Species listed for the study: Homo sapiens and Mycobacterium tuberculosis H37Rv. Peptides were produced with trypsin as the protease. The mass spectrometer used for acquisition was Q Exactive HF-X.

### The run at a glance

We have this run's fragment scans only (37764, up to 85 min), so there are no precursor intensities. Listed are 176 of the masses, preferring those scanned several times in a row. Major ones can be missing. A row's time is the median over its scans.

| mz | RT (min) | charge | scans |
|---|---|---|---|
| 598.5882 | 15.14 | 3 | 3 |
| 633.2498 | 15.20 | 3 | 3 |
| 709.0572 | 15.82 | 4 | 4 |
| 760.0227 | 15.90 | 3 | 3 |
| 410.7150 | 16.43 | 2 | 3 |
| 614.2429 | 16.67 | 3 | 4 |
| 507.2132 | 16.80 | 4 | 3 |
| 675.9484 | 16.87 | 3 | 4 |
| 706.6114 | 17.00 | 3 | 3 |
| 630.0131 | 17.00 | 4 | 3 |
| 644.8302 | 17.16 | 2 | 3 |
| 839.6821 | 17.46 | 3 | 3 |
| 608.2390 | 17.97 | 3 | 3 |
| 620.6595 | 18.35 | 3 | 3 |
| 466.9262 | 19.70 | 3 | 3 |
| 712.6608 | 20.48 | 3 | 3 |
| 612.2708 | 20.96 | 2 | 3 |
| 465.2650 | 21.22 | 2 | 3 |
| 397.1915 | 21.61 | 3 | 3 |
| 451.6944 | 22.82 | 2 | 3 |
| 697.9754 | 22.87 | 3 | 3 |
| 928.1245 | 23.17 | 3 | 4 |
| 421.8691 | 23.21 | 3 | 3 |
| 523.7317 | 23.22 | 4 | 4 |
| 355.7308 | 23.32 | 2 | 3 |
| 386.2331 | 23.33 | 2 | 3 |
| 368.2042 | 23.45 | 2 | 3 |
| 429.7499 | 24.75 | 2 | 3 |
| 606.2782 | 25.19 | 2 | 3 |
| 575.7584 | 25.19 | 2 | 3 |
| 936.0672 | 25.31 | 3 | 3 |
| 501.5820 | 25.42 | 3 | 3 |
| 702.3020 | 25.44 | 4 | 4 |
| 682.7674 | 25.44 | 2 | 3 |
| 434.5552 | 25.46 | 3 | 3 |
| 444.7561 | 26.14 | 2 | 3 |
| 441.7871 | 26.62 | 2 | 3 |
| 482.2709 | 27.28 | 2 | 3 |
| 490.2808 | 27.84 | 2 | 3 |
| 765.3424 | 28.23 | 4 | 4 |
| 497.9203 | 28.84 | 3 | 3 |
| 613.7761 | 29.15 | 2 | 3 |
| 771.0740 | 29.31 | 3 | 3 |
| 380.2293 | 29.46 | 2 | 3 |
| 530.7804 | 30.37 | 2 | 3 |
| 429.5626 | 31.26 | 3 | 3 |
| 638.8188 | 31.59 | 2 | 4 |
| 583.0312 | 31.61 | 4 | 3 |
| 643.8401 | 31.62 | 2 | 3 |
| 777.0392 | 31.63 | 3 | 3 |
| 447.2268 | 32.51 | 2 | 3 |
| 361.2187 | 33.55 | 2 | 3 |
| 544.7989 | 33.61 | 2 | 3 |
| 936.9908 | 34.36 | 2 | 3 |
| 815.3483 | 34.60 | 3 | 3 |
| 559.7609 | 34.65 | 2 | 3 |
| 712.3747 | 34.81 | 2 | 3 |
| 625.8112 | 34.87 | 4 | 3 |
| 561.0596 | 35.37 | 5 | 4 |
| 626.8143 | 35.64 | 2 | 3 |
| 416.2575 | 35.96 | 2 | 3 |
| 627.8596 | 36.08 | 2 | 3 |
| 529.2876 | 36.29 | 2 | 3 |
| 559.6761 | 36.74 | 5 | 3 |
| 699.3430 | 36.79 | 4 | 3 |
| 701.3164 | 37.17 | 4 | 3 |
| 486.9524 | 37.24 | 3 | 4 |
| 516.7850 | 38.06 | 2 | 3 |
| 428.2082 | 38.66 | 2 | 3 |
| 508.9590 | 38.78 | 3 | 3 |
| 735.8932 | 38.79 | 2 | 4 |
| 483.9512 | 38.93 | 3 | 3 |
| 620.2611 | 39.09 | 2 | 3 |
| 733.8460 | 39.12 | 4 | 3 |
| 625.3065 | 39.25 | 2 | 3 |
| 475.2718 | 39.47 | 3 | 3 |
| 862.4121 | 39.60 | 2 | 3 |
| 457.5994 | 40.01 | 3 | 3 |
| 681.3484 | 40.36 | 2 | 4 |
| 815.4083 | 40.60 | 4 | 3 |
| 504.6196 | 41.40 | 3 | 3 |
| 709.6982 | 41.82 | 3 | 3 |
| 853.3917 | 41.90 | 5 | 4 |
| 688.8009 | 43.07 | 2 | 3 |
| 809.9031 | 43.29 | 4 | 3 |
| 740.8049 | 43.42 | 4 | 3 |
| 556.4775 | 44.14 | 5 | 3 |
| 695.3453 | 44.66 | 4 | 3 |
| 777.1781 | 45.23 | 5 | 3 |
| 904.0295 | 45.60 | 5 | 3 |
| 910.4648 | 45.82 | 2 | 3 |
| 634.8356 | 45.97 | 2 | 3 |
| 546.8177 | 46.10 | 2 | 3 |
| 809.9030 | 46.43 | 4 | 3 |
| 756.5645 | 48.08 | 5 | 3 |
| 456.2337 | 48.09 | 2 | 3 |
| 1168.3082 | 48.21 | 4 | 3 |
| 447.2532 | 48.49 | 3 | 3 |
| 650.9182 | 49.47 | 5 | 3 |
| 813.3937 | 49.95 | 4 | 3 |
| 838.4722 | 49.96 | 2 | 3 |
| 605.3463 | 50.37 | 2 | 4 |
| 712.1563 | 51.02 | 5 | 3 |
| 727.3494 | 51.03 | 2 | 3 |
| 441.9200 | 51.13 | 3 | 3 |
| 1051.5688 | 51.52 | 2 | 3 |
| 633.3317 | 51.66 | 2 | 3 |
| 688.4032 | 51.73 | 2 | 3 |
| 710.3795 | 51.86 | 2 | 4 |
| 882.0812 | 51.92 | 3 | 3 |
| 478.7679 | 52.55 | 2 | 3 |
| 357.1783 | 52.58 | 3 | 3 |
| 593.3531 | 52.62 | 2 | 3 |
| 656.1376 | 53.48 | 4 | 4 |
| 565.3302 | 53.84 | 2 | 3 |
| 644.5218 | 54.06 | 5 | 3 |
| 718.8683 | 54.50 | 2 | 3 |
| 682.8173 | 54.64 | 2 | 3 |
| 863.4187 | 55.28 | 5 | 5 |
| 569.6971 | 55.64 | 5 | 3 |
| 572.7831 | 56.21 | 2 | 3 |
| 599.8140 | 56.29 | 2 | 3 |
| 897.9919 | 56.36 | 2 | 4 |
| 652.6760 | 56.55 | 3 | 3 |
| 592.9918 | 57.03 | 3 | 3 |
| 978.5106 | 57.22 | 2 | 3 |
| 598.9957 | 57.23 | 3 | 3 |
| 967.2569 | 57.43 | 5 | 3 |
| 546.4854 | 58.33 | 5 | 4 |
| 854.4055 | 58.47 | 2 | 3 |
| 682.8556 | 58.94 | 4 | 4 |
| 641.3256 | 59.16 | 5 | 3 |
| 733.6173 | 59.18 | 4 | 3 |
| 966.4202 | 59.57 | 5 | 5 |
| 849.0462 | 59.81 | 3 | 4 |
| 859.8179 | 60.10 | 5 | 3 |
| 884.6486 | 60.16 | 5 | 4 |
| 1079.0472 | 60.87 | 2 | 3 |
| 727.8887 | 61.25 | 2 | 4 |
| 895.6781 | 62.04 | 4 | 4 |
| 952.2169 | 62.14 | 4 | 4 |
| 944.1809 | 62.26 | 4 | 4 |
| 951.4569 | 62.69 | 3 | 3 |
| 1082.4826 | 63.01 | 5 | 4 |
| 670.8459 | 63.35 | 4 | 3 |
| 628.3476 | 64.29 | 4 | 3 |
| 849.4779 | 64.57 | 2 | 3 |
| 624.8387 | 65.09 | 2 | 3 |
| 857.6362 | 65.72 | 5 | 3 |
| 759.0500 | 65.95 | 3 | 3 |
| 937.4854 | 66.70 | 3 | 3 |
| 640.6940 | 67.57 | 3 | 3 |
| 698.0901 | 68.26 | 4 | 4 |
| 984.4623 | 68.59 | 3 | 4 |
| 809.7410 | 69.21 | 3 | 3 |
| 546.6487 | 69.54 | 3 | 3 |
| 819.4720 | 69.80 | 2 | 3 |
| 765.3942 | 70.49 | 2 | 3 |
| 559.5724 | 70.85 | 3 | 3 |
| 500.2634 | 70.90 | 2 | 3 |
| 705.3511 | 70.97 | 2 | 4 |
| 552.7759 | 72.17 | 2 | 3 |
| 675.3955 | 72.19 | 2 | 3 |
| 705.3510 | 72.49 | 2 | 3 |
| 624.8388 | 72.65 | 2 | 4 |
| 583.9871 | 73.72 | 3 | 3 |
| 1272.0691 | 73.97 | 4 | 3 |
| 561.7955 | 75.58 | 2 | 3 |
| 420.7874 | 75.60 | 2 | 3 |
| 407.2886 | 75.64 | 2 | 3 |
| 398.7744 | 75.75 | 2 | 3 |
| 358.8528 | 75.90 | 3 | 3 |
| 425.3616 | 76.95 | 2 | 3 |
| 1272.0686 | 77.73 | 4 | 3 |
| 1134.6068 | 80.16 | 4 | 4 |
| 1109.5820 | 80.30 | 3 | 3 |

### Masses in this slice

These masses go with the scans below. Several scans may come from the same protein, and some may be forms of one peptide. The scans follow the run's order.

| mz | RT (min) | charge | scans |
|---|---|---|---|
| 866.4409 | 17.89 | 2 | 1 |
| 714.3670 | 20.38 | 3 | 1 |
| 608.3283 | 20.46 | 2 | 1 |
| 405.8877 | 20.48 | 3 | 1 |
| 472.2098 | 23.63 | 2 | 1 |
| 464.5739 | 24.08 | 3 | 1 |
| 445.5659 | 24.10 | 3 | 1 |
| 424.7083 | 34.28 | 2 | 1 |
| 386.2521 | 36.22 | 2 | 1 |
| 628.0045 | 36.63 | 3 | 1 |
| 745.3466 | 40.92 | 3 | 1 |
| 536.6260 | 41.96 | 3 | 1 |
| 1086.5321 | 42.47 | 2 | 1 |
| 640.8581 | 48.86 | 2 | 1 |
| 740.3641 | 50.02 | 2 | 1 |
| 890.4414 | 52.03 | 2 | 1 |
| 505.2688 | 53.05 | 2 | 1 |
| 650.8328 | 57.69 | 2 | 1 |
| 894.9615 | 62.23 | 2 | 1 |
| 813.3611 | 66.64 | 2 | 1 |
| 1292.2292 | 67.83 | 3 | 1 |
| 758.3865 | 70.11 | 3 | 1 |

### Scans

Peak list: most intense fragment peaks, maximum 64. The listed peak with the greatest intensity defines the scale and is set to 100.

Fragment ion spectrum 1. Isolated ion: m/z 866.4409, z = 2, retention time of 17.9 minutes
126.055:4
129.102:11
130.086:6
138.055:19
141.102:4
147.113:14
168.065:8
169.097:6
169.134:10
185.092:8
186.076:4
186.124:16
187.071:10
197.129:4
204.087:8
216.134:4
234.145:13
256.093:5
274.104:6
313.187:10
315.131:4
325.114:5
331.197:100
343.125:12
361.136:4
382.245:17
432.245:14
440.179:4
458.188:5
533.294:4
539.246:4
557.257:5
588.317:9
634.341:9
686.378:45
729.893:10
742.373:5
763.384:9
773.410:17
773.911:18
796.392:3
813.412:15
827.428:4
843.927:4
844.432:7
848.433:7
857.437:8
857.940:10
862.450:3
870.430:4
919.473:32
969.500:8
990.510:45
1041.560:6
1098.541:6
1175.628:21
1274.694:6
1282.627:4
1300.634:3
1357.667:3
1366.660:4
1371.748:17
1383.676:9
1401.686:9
Rank 1: ADSSPVK[+57.0215]AGVETTTPSK, probability 0.90
Protein: Immunoglobulin lambda constant 2 (IGLC2, P0DOY2) (or a close relative)
Fragment ions:
mz,ion
129.102,y1-H2O
130.086,y1-NH3
147.113,y1
169.134,int PV-CO
185.092,int SP
187.071,b2
197.129,int PV
216.134,y2-H2O
234.145,y2
256.093,b3-H2O
274.104,b3
313.187,y3-H2O
331.197,y3
343.125,b4-H2O
361.136,b4
382.245,int PVK[+57.0215]
432.245,y4
440.179,b5-H2O
458.188,b5
533.294,y5
539.246,b6-H2O
557.257,b6
588.317,y11^2
634.341,y6
686.378,y13^2
729.893,y14^2
742.373,b7
763.384,y7
773.410,y15^2
773.911,y15^2 isotope
813.412,b8
857.437,prec-H2O^2
857.940,prec-H2O^2 isotope
862.450,y8
870.430,b9
919.473,y9
969.500,b10
990.510,y10
1098.541,b11
1175.628,y11
1274.694,y12
1282.627,b13-H2O
1300.634,b13
1371.748,y13
1383.676,b14-H2O
1401.686,b14

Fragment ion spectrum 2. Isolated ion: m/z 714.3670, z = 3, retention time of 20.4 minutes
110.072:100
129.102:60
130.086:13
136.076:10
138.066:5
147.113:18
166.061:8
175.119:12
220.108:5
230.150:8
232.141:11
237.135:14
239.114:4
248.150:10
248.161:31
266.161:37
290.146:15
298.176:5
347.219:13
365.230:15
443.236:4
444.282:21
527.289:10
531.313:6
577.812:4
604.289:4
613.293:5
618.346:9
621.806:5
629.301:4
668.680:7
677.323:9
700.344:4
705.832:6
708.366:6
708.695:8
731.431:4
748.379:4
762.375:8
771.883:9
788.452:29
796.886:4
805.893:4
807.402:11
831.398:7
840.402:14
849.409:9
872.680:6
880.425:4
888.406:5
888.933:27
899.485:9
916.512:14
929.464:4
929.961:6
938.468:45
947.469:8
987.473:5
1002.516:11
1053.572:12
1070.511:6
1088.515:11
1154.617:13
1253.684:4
Rank 1: HKVYAC[+57.0215]EVTHQGLSSPVTK, probability 0.99
Protein: Immunoglobulin kappa light chain (P0DOX7) (or a close relative)
Fragment ions:
mz,ion
110.072,H immonium
129.102,y1-H2O
130.086,y1-NH3
136.076,Y immonium
147.113,y1
230.150,y2-H2O
239.114,int TH
248.150,b2-H2O
248.161,y2
266.161,b2
298.176,int PVT
347.219,b3-H2O
365.230,b3
444.282,y4
527.289,y10^2
531.313,y5
577.812,y11^2
604.289,b10-H2O^2
613.293,b10^2
618.346,y6
668.680,y18^3
677.323,b11^2
705.832,b12^2
708.366,prec-H2O^3
708.695,prec-NH3^3
731.431,y7
762.375,b13^2
771.883,y14^2
788.452,y8
796.886,b14-H2O^2
805.893,b14^2
807.402,y15^2
840.402,b15-H2O^2
849.409,b15^2
880.425,y16-NH3^2
888.406,b7
888.933,y16^2
899.485,y9-NH3
916.512,y9
929.464,y17-H2O^2
929.961,y17-NH3^2
938.468,y17^2
947.469,b17^2
987.473,b8
1002.516,y18^2
1053.572,y10
1070.511,b9-H2O
1088.515,b9
1154.617,y11
1253.684,y12

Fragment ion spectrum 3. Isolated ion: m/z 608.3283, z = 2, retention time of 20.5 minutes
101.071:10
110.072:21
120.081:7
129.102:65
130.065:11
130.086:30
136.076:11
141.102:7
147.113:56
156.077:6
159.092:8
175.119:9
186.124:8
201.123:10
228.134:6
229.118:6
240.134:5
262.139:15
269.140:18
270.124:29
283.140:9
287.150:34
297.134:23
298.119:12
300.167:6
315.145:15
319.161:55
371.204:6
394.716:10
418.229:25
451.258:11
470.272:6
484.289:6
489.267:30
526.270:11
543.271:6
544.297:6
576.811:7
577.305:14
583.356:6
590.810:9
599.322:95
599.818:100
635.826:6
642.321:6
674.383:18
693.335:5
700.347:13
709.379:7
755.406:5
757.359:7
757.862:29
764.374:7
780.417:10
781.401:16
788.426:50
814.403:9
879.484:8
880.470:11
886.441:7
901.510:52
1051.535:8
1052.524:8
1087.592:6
Rank 1: QWINK[+57.0215]AVGDK, probability 0.90
Protein: Haptoglobin (HP, P00738) (or a close relative)
Fragment ions:
mz,ion
101.071,a1
129.102,y1-H2O
130.086,y1-NH3
147.113,y1
159.092,W immonium
228.134,int IN
262.139,y2
287.150,a2
297.134,b2-H2O
298.119,b2-NH3
300.167,int NK[+57.0215]
315.145,b2
319.161,y3
371.204,int NK[+57.0215]A
394.716,y7^2
418.229,y4
451.258,y8^2
470.272,int NK[+57.0215]AV
484.289,int INK[+57.0215]A
489.267,y5
526.270,b9-H2O^2
544.297,y9^2
599.322,prec-H2O^2
599.818,prec-NH3^2
674.383,y6
709.379,b5-H2O
780.417,b6-H2O
781.401,b6-NH3
788.426,y7
879.484,b7-H2O
880.470,b7-NH3
901.510,y8
1051.535,b9-H2O
1052.524,b9-NH3
1087.592,y9

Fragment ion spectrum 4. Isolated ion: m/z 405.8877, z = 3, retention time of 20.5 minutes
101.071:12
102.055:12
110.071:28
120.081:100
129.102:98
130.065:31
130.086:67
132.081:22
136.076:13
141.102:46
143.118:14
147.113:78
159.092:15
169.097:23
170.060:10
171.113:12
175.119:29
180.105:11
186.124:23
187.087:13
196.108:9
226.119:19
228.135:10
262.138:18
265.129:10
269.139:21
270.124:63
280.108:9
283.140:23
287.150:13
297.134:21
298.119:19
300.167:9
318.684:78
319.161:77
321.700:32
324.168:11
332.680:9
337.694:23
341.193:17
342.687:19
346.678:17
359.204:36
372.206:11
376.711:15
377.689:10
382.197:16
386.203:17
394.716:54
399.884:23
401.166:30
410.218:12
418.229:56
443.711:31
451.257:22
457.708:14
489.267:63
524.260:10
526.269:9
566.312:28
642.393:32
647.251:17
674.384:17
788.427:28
Same neutral mass as scan 3, in a different charge state and at about the same time. The peaks in common include that scan's y2, y3, y4, y5, y6, y7, y7^2 and y8^2.
Rank 1: QWINK[+57.0215]AVGDK, probability 0.90
Protein: Haptoglobin (HP, P00738) (or a close relative)
Fragment ions:
mz,ion
101.071,a1
129.102,y1-H2O
130.086,y1-NH3
147.113,y1
159.092,W immonium
228.135,int AVG
262.138,y2
287.150,a2
297.134,b2-H2O
298.119,b2-NH3
319.161,y3
337.694,y6^2
386.203,y7-NH3^2
394.716,y7^2
399.884,prec-H2O^3
410.218,b3-H2O
418.229,y4
451.257,y8^2
489.267,y5
524.260,b4-H2O
526.269,b9-H2O^2
674.384,y6
788.427,y7

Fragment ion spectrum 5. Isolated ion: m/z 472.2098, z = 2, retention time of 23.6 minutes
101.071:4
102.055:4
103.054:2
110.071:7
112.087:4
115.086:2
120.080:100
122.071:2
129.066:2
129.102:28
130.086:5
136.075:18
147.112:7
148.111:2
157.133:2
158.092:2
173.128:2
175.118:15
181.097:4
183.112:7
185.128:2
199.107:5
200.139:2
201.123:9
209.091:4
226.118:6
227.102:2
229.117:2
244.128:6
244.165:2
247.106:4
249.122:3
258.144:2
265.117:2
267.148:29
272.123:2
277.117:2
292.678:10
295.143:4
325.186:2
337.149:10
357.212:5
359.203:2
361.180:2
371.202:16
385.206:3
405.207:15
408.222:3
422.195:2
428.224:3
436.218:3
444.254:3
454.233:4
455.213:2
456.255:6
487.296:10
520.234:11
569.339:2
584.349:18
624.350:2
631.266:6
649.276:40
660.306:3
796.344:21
Rank 1: FFEDTER, probability 0.99
Protein: Histidine-rich glycoprotein (HRG, P04196)
Fragment ions:
mz,ion
102.055,E immonium
112.087,R-NH3 immonium
120.080,F immonium
158.092,y1-NH3
175.118,y1
249.122,int FE-CO
267.148,a2
277.117,int FE
295.143,b2
405.207,y3
520.234,y4
631.266,y5-H2O
649.276,y5
796.344,y6

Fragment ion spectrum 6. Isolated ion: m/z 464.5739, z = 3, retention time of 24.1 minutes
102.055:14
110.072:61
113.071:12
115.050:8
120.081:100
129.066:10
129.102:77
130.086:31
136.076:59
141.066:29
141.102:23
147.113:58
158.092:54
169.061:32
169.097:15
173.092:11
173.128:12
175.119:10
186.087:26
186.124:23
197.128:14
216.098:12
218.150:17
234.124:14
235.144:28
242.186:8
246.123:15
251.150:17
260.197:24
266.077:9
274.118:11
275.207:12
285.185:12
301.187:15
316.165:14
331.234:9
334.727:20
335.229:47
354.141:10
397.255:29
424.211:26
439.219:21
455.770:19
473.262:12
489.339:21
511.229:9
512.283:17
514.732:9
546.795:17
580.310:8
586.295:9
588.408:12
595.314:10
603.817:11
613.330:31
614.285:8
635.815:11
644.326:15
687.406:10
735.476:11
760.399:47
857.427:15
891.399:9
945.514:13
Rank 1: NANFK[+57.0215]FTDHLK, probability 0.90
Protein: Haptoglobin (HP, P00738)
Fragment ions:
mz,ion
110.072,H immonium
120.081,F immonium
129.102,y1-H2O
130.086,y1-NH3
147.113,y1
158.092,a2
169.061,b2-NH3
186.087,b2
242.186,y2-H2O
251.150,int HL
260.197,y2
354.141,int TDH
397.255,y3
473.262,y7^2
512.283,y4
546.795,y8^2
595.314,y5-H2O
603.817,y9^2
613.330,y5
760.399,y6
945.514,y7

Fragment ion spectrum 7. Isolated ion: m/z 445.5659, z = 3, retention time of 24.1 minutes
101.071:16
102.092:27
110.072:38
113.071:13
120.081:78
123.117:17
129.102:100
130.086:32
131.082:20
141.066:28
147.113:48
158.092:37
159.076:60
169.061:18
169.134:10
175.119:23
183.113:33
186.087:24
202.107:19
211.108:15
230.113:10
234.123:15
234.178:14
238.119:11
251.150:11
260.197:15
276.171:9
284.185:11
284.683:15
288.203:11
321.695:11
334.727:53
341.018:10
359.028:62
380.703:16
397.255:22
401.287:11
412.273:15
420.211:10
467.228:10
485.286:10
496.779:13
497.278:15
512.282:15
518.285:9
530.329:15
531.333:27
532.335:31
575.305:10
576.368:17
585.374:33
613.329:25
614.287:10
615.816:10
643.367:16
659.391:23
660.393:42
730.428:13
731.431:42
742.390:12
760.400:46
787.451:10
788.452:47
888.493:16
Compared with scan 6, this peptide measures about 57.02 Da lighter. Recurring here: that scan's b2, y1, y2, y3, y4, y5 and y6. Moved by the same mass, divided by the ion's charge: that scan's y7 to 888.493, y8^2 to 518.285.
Rank 1: NANFKFTDHLK, probability 0.99
Protein: Haptoglobin (HP, P00738)
Fragment ions:
mz,ion
110.072,H immonium
120.081,F immonium
129.102,y1-H2O
130.086,y1-NH3
147.113,y1
158.092,a2
169.061,b2-NH3
186.087,b2
260.197,y2
380.703,y6^2
397.255,y3
467.228,int TDHL
512.282,y4
518.285,y8^2
613.329,y5
742.390,y6-H2O
760.400,y6
888.493,y7

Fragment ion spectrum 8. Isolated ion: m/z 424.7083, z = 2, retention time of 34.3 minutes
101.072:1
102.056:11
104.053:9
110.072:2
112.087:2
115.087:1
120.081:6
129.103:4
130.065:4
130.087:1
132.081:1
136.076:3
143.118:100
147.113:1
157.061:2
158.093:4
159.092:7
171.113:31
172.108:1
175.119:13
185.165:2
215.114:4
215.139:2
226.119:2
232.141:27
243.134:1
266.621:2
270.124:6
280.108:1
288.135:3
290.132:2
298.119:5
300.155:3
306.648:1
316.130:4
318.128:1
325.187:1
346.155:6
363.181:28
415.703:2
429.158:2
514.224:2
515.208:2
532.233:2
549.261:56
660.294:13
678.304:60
Rank 1: GLEWMGR, probability 0.95
Protein: Immunoglobulin heavy variable 5-10-1 (IGHV5-10-1, A0A0J9YXX1)
Fragment ions:
mz,ion
102.056,E immonium
104.053,M immonium
112.087,R-NH3 immonium
143.118,a2
158.093,y1-NH3
159.092,W immonium
171.113,b2
175.119,y1
215.114,y2-NH3
215.139,int LE-CO
232.141,y2
243.134,int LE
266.621,y4-NH3^2
288.135,int EW-CO
290.132,int WM-CO
298.119,int EW-H2O
300.155,b3
316.130,int EW
318.128,int WM
346.155,y3-NH3
363.181,y3
415.703,prec-H2O^2
532.233,y4-NH3
549.261,y4
660.294,y5-H2O
678.304,y5

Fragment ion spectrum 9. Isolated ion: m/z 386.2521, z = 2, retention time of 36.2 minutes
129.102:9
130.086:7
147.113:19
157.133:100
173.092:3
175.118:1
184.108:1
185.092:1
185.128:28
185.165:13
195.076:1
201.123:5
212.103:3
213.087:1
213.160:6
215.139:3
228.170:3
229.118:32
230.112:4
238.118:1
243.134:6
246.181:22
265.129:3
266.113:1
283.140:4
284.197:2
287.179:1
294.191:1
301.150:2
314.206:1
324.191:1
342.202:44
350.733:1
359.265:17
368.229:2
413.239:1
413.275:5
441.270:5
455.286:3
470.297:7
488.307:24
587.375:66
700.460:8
Rank 1: IAVELVK, probability 0.50; or ALEVLVK, probability 0.45; or AIVELVK, probability 0.05
Protein: 4-aminobutyrate aminotransferase (gabT, P9WQ79, Mycobacterium tuberculosis) (or a close relative), if the peptide is right
Fragment ions, assuming the first:
mz,ion
129.102,y1-H2O
130.086,y1-NH3
147.113,y1
157.133,a2
185.128,b2
185.165,int LV-CO
201.123,int VE-CO
213.160,int LV
215.139,int EL-CO
228.170,y2-H2O
229.118,int VE
243.134,int EL
246.181,y2
284.197,b3
294.191,y5^2
324.191,int VEL-H2O
342.202,int VEL
359.265,y3
413.239,b4
441.270,int VELV
470.297,y4-H2O
488.307,y4
587.375,y5

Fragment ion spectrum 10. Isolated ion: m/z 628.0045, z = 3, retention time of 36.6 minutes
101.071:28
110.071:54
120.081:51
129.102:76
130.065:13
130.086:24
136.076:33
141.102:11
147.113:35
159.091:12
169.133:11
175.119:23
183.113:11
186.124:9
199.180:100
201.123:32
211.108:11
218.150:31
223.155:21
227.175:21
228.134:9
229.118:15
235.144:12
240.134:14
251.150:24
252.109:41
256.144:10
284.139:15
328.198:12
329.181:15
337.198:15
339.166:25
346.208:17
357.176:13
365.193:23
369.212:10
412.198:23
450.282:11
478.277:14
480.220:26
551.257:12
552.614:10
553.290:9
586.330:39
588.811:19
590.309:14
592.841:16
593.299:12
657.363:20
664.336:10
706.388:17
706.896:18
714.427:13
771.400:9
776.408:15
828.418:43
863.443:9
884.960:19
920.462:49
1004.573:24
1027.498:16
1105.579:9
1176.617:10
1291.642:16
Rank 1: ILGGHLDAK[+57.0215]GSFPWQAK, probability 0.90
Protein: Haptoglobin (HP, P00738) (or a close relative)
Fragment ions:
mz,ion
101.071,Q immonium
110.071,H immonium
120.081,F immonium
129.102,y1-H2O
130.086,y1-NH3
147.113,y1
159.091,W immonium
199.180,a2
201.123,y2-NH3
218.150,y2
223.155,int HL-CO
227.175,b2
228.134,int LGG
229.118,int LD
251.150,int HL
252.109,int GGH
256.144,int PW-CO
284.139,int PW
328.198,y3-H2O
329.181,y3-NH3
346.208,y3
365.193,int LGGH
412.198,int PWQ
450.282,a5
478.277,b5
552.614,y15^3
553.290,y9^2
588.811,y10^2
590.309,y16^3
706.388,b7
771.400,y13^2
776.408,y6
828.418,y15^2
863.443,y7
884.960,y16^2
920.462,y8
1105.579,y9
1176.617,y10
1291.642,y11

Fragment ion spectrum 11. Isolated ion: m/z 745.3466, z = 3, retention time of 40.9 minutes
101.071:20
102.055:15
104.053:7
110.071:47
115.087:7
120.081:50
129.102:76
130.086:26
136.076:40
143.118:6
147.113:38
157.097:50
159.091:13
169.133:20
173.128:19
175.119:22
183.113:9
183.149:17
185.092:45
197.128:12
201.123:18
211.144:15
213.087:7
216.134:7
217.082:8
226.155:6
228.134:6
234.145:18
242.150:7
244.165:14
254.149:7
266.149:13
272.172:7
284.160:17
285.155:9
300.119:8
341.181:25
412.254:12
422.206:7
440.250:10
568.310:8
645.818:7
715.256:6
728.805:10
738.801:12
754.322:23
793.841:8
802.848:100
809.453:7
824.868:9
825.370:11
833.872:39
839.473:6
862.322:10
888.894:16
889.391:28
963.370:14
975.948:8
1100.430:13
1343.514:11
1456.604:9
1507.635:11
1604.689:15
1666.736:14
Rank 1: SPVGVQPILNEHTFC[+119.0041]AGMSK, probability 0.85; or none of these, probability 0.15
Protein: Haptoglobin (HP, P00738)
Fragment ions:
mz,ion
101.071,Q immonium
102.055,E immonium
104.053,M immonium
110.071,H immonium
120.081,F immonium
129.102,y1-H2O
130.086,y1-NH3
147.113,y1
157.097,a2
169.133,int PV-CO
183.149,int PI-CO
185.092,b2
197.128,int PV
211.144,int PI
216.134,y2-H2O
228.134,int VQ
234.145,y2
254.149,int PVG
266.149,b3-H2O
284.160,b3
285.155,int GVQ
341.181,b4
412.254,a5
422.206,y4
440.250,b5
568.310,b6
715.256,y6
728.805,y12^2
824.868,y14-H2O^2
825.370,y14-H2O^2 isotope
833.872,y14^2
862.322,y7
888.894,y15-H2O^2
889.391,y15-NH3^2
963.370,y8
975.948,y17^2
1100.430,y9
1343.514,y11
1456.604,y12
1666.736,y14

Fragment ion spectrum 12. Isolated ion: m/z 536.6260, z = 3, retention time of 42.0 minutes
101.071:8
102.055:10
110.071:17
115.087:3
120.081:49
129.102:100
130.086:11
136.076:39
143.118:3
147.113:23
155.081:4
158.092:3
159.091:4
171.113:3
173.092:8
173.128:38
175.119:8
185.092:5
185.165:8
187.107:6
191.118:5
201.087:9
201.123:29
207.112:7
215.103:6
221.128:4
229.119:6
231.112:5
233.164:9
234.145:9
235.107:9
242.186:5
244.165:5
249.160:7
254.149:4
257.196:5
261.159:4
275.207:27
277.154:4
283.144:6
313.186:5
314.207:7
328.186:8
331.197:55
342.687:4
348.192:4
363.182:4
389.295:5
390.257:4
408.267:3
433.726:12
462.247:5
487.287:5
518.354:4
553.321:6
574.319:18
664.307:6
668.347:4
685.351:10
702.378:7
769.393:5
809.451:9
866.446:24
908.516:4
Rank 1: SLIYAASSLQSGVPSK, probability 0.99
Protein: Immunoglobulin kappa variable 1-16 (IGKV1-16, P04430)
Fragment ions:
mz,ion
101.071,Q immonium
129.102,y1-H2O
130.086,y1-NH3
136.076,Y immonium
147.113,y1
173.128,a2
201.123,b2
234.145,y2
254.149,int GVP
313.186,y3-H2O
314.207,b3
331.197,y3
342.687,y7-H2O^2
348.192,int IYA
487.287,y5
574.319,y6
685.351,y7-NH3
702.378,y7

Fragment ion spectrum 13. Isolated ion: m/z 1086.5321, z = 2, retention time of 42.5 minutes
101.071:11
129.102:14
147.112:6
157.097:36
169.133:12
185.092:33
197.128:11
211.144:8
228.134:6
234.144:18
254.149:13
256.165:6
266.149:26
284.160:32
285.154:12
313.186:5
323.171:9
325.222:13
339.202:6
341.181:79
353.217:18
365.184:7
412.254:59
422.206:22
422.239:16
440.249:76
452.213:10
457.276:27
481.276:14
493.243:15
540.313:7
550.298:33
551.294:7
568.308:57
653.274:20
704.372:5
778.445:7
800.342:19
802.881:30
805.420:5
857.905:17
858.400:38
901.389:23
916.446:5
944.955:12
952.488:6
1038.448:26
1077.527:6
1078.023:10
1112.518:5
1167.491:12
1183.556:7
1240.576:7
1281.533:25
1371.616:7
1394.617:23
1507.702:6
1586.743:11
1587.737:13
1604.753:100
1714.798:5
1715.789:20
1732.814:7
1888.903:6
Against scan 11, the neutral mass is about 61.97 Da lighter. Shared peaks include scan 11's b2, b3, b4, b5, b6, y1, y2 and y4. Shifted by that mass: that scan's y6 to 653.274, y7 to 800.342, y8 to 901.389, y9 to 1038.448, y11 to 1281.533.
Rank 1: SPVGVQPILNEHTFC[+57.0215]AGMSK, probability 0.99
Protein: Haptoglobin (HP, P00738)
Fragment ions:
mz,ion
101.071,Q immonium
129.102,y1-H2O
147.112,y1
157.097,a2
169.133,int PV-CO
185.092,b2
197.128,int PV
211.144,int PI
228.134,int VQ
234.144,y2
254.149,int PVG
256.165,a3
266.149,b3-H2O
284.160,b3
285.154,int GVQ
313.186,a4
323.171,b4-H2O
339.202,int QPI
341.181,b4
353.217,int PVGV
365.184,y3
412.254,a5
422.206,y4
422.239,b5-H2O
440.249,b5
481.276,int PVGVQ
493.243,y5
540.313,a6
550.298,b6-H2O
568.308,b6
653.274,y6
704.372,int PILNEH
778.445,b8
800.342,y7
802.881,y14^2
857.905,y15-H2O^2
858.400,y15-NH3^2
901.389,y8
916.446,y16^2
944.955,y17^2
1038.448,y9
1077.527,prec-H2O^2
1078.023,prec-NH3^2
1167.491,y10
1281.533,y11
1394.617,y12
1507.702,y13
1586.743,y14-H2O
1587.737,y14-NH3
1604.753,y14
1714.798,y15-H2O
1715.789,y15-NH3
1732.814,y15
1888.903,y17

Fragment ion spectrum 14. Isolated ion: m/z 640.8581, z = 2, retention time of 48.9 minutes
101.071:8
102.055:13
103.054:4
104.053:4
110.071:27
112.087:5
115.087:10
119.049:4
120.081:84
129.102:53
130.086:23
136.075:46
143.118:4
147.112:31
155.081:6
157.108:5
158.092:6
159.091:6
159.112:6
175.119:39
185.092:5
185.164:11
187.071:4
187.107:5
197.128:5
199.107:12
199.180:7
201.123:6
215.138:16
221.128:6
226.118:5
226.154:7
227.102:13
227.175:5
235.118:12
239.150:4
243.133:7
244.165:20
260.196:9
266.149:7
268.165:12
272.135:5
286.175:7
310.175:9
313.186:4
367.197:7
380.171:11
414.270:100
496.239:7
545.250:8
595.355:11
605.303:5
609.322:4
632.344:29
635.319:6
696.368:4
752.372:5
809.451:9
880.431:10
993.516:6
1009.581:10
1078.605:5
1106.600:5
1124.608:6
Rank 1: RDGYLFQLLR, probability 0.99
Protein: Histidine-rich glycoprotein (HRG, P04196)
Fragment ions:
mz,ion
101.071,Q immonium
112.087,R-NH3 immonium
120.081,F immonium
136.075,Y immonium
157.108,y1-H2O
158.092,y1-NH3
175.119,y1
272.135,b2
605.303,b5
632.344,prec-NH3^2
752.372,b6
880.431,b7
993.516,b8
1009.581,y8
1078.605,a9
1106.600,b9
1124.608,y9

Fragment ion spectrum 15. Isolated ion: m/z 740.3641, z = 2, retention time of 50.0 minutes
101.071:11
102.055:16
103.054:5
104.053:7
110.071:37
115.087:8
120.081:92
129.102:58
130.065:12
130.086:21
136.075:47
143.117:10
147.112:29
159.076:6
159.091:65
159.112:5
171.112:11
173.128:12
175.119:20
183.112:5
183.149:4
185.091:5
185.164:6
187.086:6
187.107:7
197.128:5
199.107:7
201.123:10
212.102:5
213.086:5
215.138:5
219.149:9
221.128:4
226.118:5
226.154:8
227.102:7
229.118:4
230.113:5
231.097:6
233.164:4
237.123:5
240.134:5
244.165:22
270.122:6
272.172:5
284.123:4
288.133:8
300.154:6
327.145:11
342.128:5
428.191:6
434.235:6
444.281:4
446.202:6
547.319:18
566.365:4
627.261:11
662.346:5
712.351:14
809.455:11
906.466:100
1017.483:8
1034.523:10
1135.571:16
Rank 1: GTWTQPFDLASTR, probability 0.99
Protein: Corticosteroid-binding globulin (SERPINA6, P08185)
Fragment ions:
mz,ion
101.071,Q immonium
120.081,F immonium
159.076,b2
159.091,W immonium
175.119,y1
201.123,int DL-CO
212.102,int TQ-H2O
226.118,int QP
229.118,int DL
230.113,int TQ
270.122,int TW-H2O
288.133,int TW
300.154,int DLA
327.145,b3-H2O
428.191,b4-H2O
434.235,y4
446.202,b4
547.319,y5
662.346,y6
906.466,y8
1034.523,y9
1135.571,y10

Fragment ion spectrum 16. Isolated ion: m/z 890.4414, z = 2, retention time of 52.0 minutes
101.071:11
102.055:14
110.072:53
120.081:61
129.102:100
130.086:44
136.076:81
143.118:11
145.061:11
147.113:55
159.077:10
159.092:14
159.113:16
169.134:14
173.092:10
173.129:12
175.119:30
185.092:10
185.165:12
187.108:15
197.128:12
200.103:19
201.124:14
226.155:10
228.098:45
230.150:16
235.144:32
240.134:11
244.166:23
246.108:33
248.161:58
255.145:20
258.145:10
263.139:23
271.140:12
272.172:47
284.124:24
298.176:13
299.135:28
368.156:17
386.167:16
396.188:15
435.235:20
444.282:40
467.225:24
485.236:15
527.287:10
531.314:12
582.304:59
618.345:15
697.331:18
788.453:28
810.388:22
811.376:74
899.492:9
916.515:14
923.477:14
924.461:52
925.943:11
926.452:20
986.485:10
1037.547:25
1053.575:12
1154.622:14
Rank 1: SGTAS[-18.0106]VVC[+57.0215]LLNNFYPR, probability 0.85; or none of these, probability 0.15
Protein: Immunoglobulin kappa light chain (P0DOX7) (or a close relative)
Fragment ions:
mz,ion
120.081,F immonium
136.076,Y immonium
145.061,b2
175.119,y1
228.098,b3-H2O
240.134,int AS[-18.0106]V
246.108,b3
255.145,y2-NH3
272.172,y2
299.135,b4-H2O
368.156,b5-H2O
386.167,b5
435.235,y3
467.225,b6-H2O
485.236,b6
582.304,y4
810.388,y6
923.477,y7

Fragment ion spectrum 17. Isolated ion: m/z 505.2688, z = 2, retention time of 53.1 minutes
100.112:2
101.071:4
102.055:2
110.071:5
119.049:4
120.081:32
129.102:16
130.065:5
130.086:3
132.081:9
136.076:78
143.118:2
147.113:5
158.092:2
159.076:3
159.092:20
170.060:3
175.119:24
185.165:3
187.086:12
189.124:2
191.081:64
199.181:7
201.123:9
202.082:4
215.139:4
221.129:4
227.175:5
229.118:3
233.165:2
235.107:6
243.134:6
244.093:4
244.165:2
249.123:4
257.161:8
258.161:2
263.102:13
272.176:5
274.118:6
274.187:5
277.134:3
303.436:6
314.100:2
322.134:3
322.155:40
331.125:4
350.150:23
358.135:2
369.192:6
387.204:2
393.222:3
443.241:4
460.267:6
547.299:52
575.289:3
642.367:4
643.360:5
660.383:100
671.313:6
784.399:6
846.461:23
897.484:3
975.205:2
Rank 1: YWISWVR, probability 0.99
Protein: Immunoglobulin heavy variable 5-10-1 (IGHV5-10-1, A0A0J9YXX1)
Fragment ions:
mz,ion
136.076,Y immonium
158.092,y1-NH3
159.092,W immonium
175.119,y1
201.123,int IS
257.161,y2-NH3
274.118,int SW
274.187,y2
322.155,a2
350.150,b2
369.192,int WIS-H2O
387.204,int WIS
443.241,y3-NH3
460.267,y3
547.299,y4
642.367,y5-H2O
643.360,y5-NH3
660.383,y5
846.461,y6

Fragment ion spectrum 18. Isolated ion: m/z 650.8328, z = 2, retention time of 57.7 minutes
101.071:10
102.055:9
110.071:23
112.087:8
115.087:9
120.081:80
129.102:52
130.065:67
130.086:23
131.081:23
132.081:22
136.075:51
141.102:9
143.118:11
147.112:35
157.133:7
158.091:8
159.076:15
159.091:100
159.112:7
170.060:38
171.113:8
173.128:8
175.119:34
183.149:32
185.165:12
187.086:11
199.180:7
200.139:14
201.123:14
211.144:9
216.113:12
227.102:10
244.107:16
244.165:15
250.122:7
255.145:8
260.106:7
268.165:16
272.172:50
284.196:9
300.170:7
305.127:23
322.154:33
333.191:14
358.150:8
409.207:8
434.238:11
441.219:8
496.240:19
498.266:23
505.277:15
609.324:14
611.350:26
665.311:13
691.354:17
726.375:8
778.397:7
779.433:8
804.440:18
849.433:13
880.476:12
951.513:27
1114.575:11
Rank 1: WYATGILSFDK, probability 0.99
Protein: Haptoglobin (HP, P00738)
Fragment ions:
mz,ion
120.081,F immonium
129.102,y1-H2O
130.086,y1-NH3
136.075,Y immonium
147.112,y1
159.091,W immonium
284.196,int GIL
322.154,a2
409.207,y3
496.240,y4
609.324,y5
779.433,y7
880.476,y8
951.513,y9
1114.575,y10

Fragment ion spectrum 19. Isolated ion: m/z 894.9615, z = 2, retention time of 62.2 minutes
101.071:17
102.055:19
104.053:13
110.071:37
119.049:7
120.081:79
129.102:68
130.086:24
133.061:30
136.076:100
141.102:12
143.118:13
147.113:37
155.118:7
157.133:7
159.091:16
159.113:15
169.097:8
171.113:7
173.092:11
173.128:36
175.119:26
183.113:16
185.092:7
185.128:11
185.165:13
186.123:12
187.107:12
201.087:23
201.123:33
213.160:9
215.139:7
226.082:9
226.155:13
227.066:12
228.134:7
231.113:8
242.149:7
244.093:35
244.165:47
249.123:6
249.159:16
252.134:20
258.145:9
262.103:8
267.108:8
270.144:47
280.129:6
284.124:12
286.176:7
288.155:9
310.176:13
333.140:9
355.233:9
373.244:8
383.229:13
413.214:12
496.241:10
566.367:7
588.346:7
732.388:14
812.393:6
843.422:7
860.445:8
Rank 1: VTSIQDWVQK[+57.0215]TIAEN, probability 0.70; or none of these, probability 0.30
Protein: Haptoglobin (HP, P00738), if the peptide is right
Fragment ions:
mz,ion
101.071,Q immonium
102.055,E immonium
133.061,y1
159.091,W immonium
173.128,a2
183.113,b2-H2O
201.123,b2
244.093,y2-H2O
262.103,y2
270.144,b3-H2O
286.176,int TIA
288.155,b3
333.140,y3
383.229,b4-H2O
732.388,y6
812.393,b7-H2O
843.422,y7-NH3
860.445,y7

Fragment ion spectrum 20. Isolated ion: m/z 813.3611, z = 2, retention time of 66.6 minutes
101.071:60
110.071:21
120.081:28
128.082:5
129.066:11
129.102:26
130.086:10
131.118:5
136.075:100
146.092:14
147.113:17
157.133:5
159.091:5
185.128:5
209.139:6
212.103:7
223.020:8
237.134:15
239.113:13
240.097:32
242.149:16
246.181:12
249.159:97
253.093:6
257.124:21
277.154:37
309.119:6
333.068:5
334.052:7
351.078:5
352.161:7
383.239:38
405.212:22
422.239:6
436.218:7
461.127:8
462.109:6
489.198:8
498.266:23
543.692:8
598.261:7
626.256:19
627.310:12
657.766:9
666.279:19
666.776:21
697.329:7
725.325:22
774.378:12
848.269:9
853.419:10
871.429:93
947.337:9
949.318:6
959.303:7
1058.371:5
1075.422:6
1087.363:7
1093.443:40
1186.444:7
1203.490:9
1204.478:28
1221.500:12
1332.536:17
Rank 1: none found

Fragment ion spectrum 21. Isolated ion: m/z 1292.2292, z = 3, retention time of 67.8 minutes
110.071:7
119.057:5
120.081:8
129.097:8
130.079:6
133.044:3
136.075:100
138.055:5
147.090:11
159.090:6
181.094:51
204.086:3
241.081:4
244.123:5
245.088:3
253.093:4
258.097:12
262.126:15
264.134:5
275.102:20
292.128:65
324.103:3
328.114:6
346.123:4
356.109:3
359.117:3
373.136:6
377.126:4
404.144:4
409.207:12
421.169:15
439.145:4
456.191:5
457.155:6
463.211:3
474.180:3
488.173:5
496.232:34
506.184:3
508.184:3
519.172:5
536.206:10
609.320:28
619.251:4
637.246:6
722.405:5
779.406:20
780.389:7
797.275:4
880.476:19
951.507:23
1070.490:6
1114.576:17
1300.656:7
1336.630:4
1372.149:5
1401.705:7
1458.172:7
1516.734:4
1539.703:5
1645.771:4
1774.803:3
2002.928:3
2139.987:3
Against scan 18, this peptide measures about 2574.01 Da heavier. Shared peaks include that scan's y3, y5, y8, y9 and y10.
Rank 1: YQEDTC[+57.0215]YGDAGSAFAVHDLEEDTWYATGILSFDK, probability 0.99
Protein: Haptoglobin (HP, P00738)
Fragment ions:
mz,ion
110.071,H immonium
120.081,F immonium
133.044,C(cam) immonium
136.075,Y immonium
159.090,W immonium
253.093,int HD
264.134,a2
275.102,b2-NH3
292.128,b2
324.103,int C[+57.0215]Y
328.114,int EDT-H2O
346.123,int EDT
373.136,int QED
404.144,b3-NH3
409.207,y3
421.169,b3
474.180,int QEDT
519.172,b4-NH3
609.320,y5
637.246,b5
722.405,y6
797.275,b6
880.476,y8
951.507,y9
1070.490,y18^2
1114.576,y10
1300.656,y11
1336.630,y24^2
1372.149,y25^2
1401.705,y12
1458.172,y27^2
1516.734,y13
1539.703,y28^2
1645.771,y14
1774.803,y15
2002.928,y17
2139.987,y18

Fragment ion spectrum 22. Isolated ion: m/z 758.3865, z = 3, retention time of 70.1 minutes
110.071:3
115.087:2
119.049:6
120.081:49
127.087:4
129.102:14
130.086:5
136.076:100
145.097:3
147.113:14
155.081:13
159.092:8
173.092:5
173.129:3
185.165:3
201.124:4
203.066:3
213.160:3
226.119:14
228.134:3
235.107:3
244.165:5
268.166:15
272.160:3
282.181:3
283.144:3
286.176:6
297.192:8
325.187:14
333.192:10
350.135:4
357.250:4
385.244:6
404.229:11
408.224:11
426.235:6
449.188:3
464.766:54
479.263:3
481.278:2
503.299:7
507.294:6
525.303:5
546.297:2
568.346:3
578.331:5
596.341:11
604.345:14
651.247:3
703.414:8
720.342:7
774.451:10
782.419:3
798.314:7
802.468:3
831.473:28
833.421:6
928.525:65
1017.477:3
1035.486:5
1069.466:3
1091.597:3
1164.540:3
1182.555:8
Rank 1: ATLVC[+119.0041]LISDFYPGAVTVAWK, probability 0.90
Protein: Immunoglobulin lambda constant 2 (IGLC2, P0DOY2) (or a close relative)
Fragment ions:
mz,ion
120.081,F immonium
129.102,y1-H2O
130.086,y1-NH3
136.076,Y immonium
145.097,a2
147.113,y1
155.081,b2-H2O
159.092,W immonium
173.092,b2
173.129,int IS-CO
185.165,int LV-CO
201.124,int IS
203.066,int SD
213.160,int LV
226.119,int PGA
228.134,int GAV
268.166,b3-H2O
272.160,int AVT
286.176,b3
325.187,int PGAV
333.192,y2
350.135,int SDF
357.250,a4
385.244,b4
404.229,y3
426.235,int PGAVT
449.188,int C[+119.0041]LI
464.766,y9^2
503.299,y4
525.303,int PGAVTV
546.297,y10^2
604.345,y5
703.414,y6
720.342,b6
774.451,y7
831.473,y8
833.421,b7
928.525,y9
1017.477,b9-H2O
1035.486,b9
1091.597,y10
1164.540,b10-H2O
1182.555,b10

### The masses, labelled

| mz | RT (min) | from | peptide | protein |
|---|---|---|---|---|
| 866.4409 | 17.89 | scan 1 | ADSSPVK[+57.0215]AGVETTTPSK | IGLC2 (or a close relative) |
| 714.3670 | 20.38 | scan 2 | HKVYAC[+57.0215]EVTHQGLSSPVTK | Immunoglobulin kappa light chain (P0DOX7) (or a close relative) |
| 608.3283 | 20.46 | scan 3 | QWINK[+57.0215]AVGDK | HP (or a close relative) |
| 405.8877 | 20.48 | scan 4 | QWINK[+57.0215]AVGDK | HP (or a close relative) |
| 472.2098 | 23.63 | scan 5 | FFEDTER | HRG |
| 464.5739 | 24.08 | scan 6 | NANFK[+57.0215]FTDHLK | HP |
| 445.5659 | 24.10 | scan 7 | NANFKFTDHLK | HP |
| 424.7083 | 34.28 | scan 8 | GLEWMGR | IGHV5-10-1 |
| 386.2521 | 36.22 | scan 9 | IAVELVK (only a guess) | gabT (or a close relative), if the peptide is right |
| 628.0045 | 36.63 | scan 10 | ILGGHLDAK[+57.0215]GSFPWQAK | HP (or a close relative) |
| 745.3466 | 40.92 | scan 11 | SPVGVQPILNEHTFC[+119.0041]AGMSK | HP |
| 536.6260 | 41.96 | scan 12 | SLIYAASSLQSGVPSK | IGKV1-16 |
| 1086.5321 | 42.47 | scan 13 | SPVGVQPILNEHTFC[+57.0215]AGMSK | HP |
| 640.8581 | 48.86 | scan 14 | RDGYLFQLLR | HRG |
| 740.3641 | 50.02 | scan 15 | GTWTQPFDLASTR | SERPINA6 |
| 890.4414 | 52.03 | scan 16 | SGTAS[-18.0106]VVC[+57.0215]LLNNFYPR | Immunoglobulin kappa light chain (P0DOX7) (or a close relative) |
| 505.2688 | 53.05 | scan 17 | YWISWVR | IGHV5-10-1 |
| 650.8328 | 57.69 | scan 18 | WYATGILSFDK | HP |
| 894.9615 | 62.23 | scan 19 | VTSIQDWVQK[+57.0215]TIAEN (uncertain) | HP, if the peptide is right |
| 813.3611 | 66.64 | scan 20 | unknown | - |
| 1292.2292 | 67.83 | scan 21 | YQEDTC[+57.0215]YGDAGSAFAVHDLEEDTWYATGILSFDK | HP |
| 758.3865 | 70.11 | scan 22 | ATLVC[+119.0041]LISDFYPGAVTVAWK | IGLC2 (or a close relative) |

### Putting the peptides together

- Scans 1 and 22: 2 peptides of Immunoglobulin lambda constant 2 (IGLC2, P0DOY2). These scans cover residues 24-60 of its 106 residues. Each could also come from a close relative.
- Scans 2 and 16: 2 peptides of Immunoglobulin kappa light chain (P0DOX7). These scans cover residues 127-142 and 189-207 of its 214 residues. Each could also come from a close relative.
- Scans 3, 4, 6, 7, 10, 11, 13, 18 and 21: 6 peptides of Haptoglobin (HP, P00738). These scans cover residues 73-82, 162-178, 287-297 and 326-379 of its 406 residues. 2 of the peptides could also come from a close relative. Scan 19 may belong here too.
- Scans 5 and 14: 2 peptides of Histidine-rich glycoprotein (HRG, P04196). These scans cover residues 43-52 and 147-153 of its 525 residues.
- Scans 8 and 17: 2 peptides of Immunoglobulin heavy variable 5-10-1 (IGHV5-10-1, A0A0J9YXX1). These scans cover residues 51-57 and 63-69 of its 117 residues.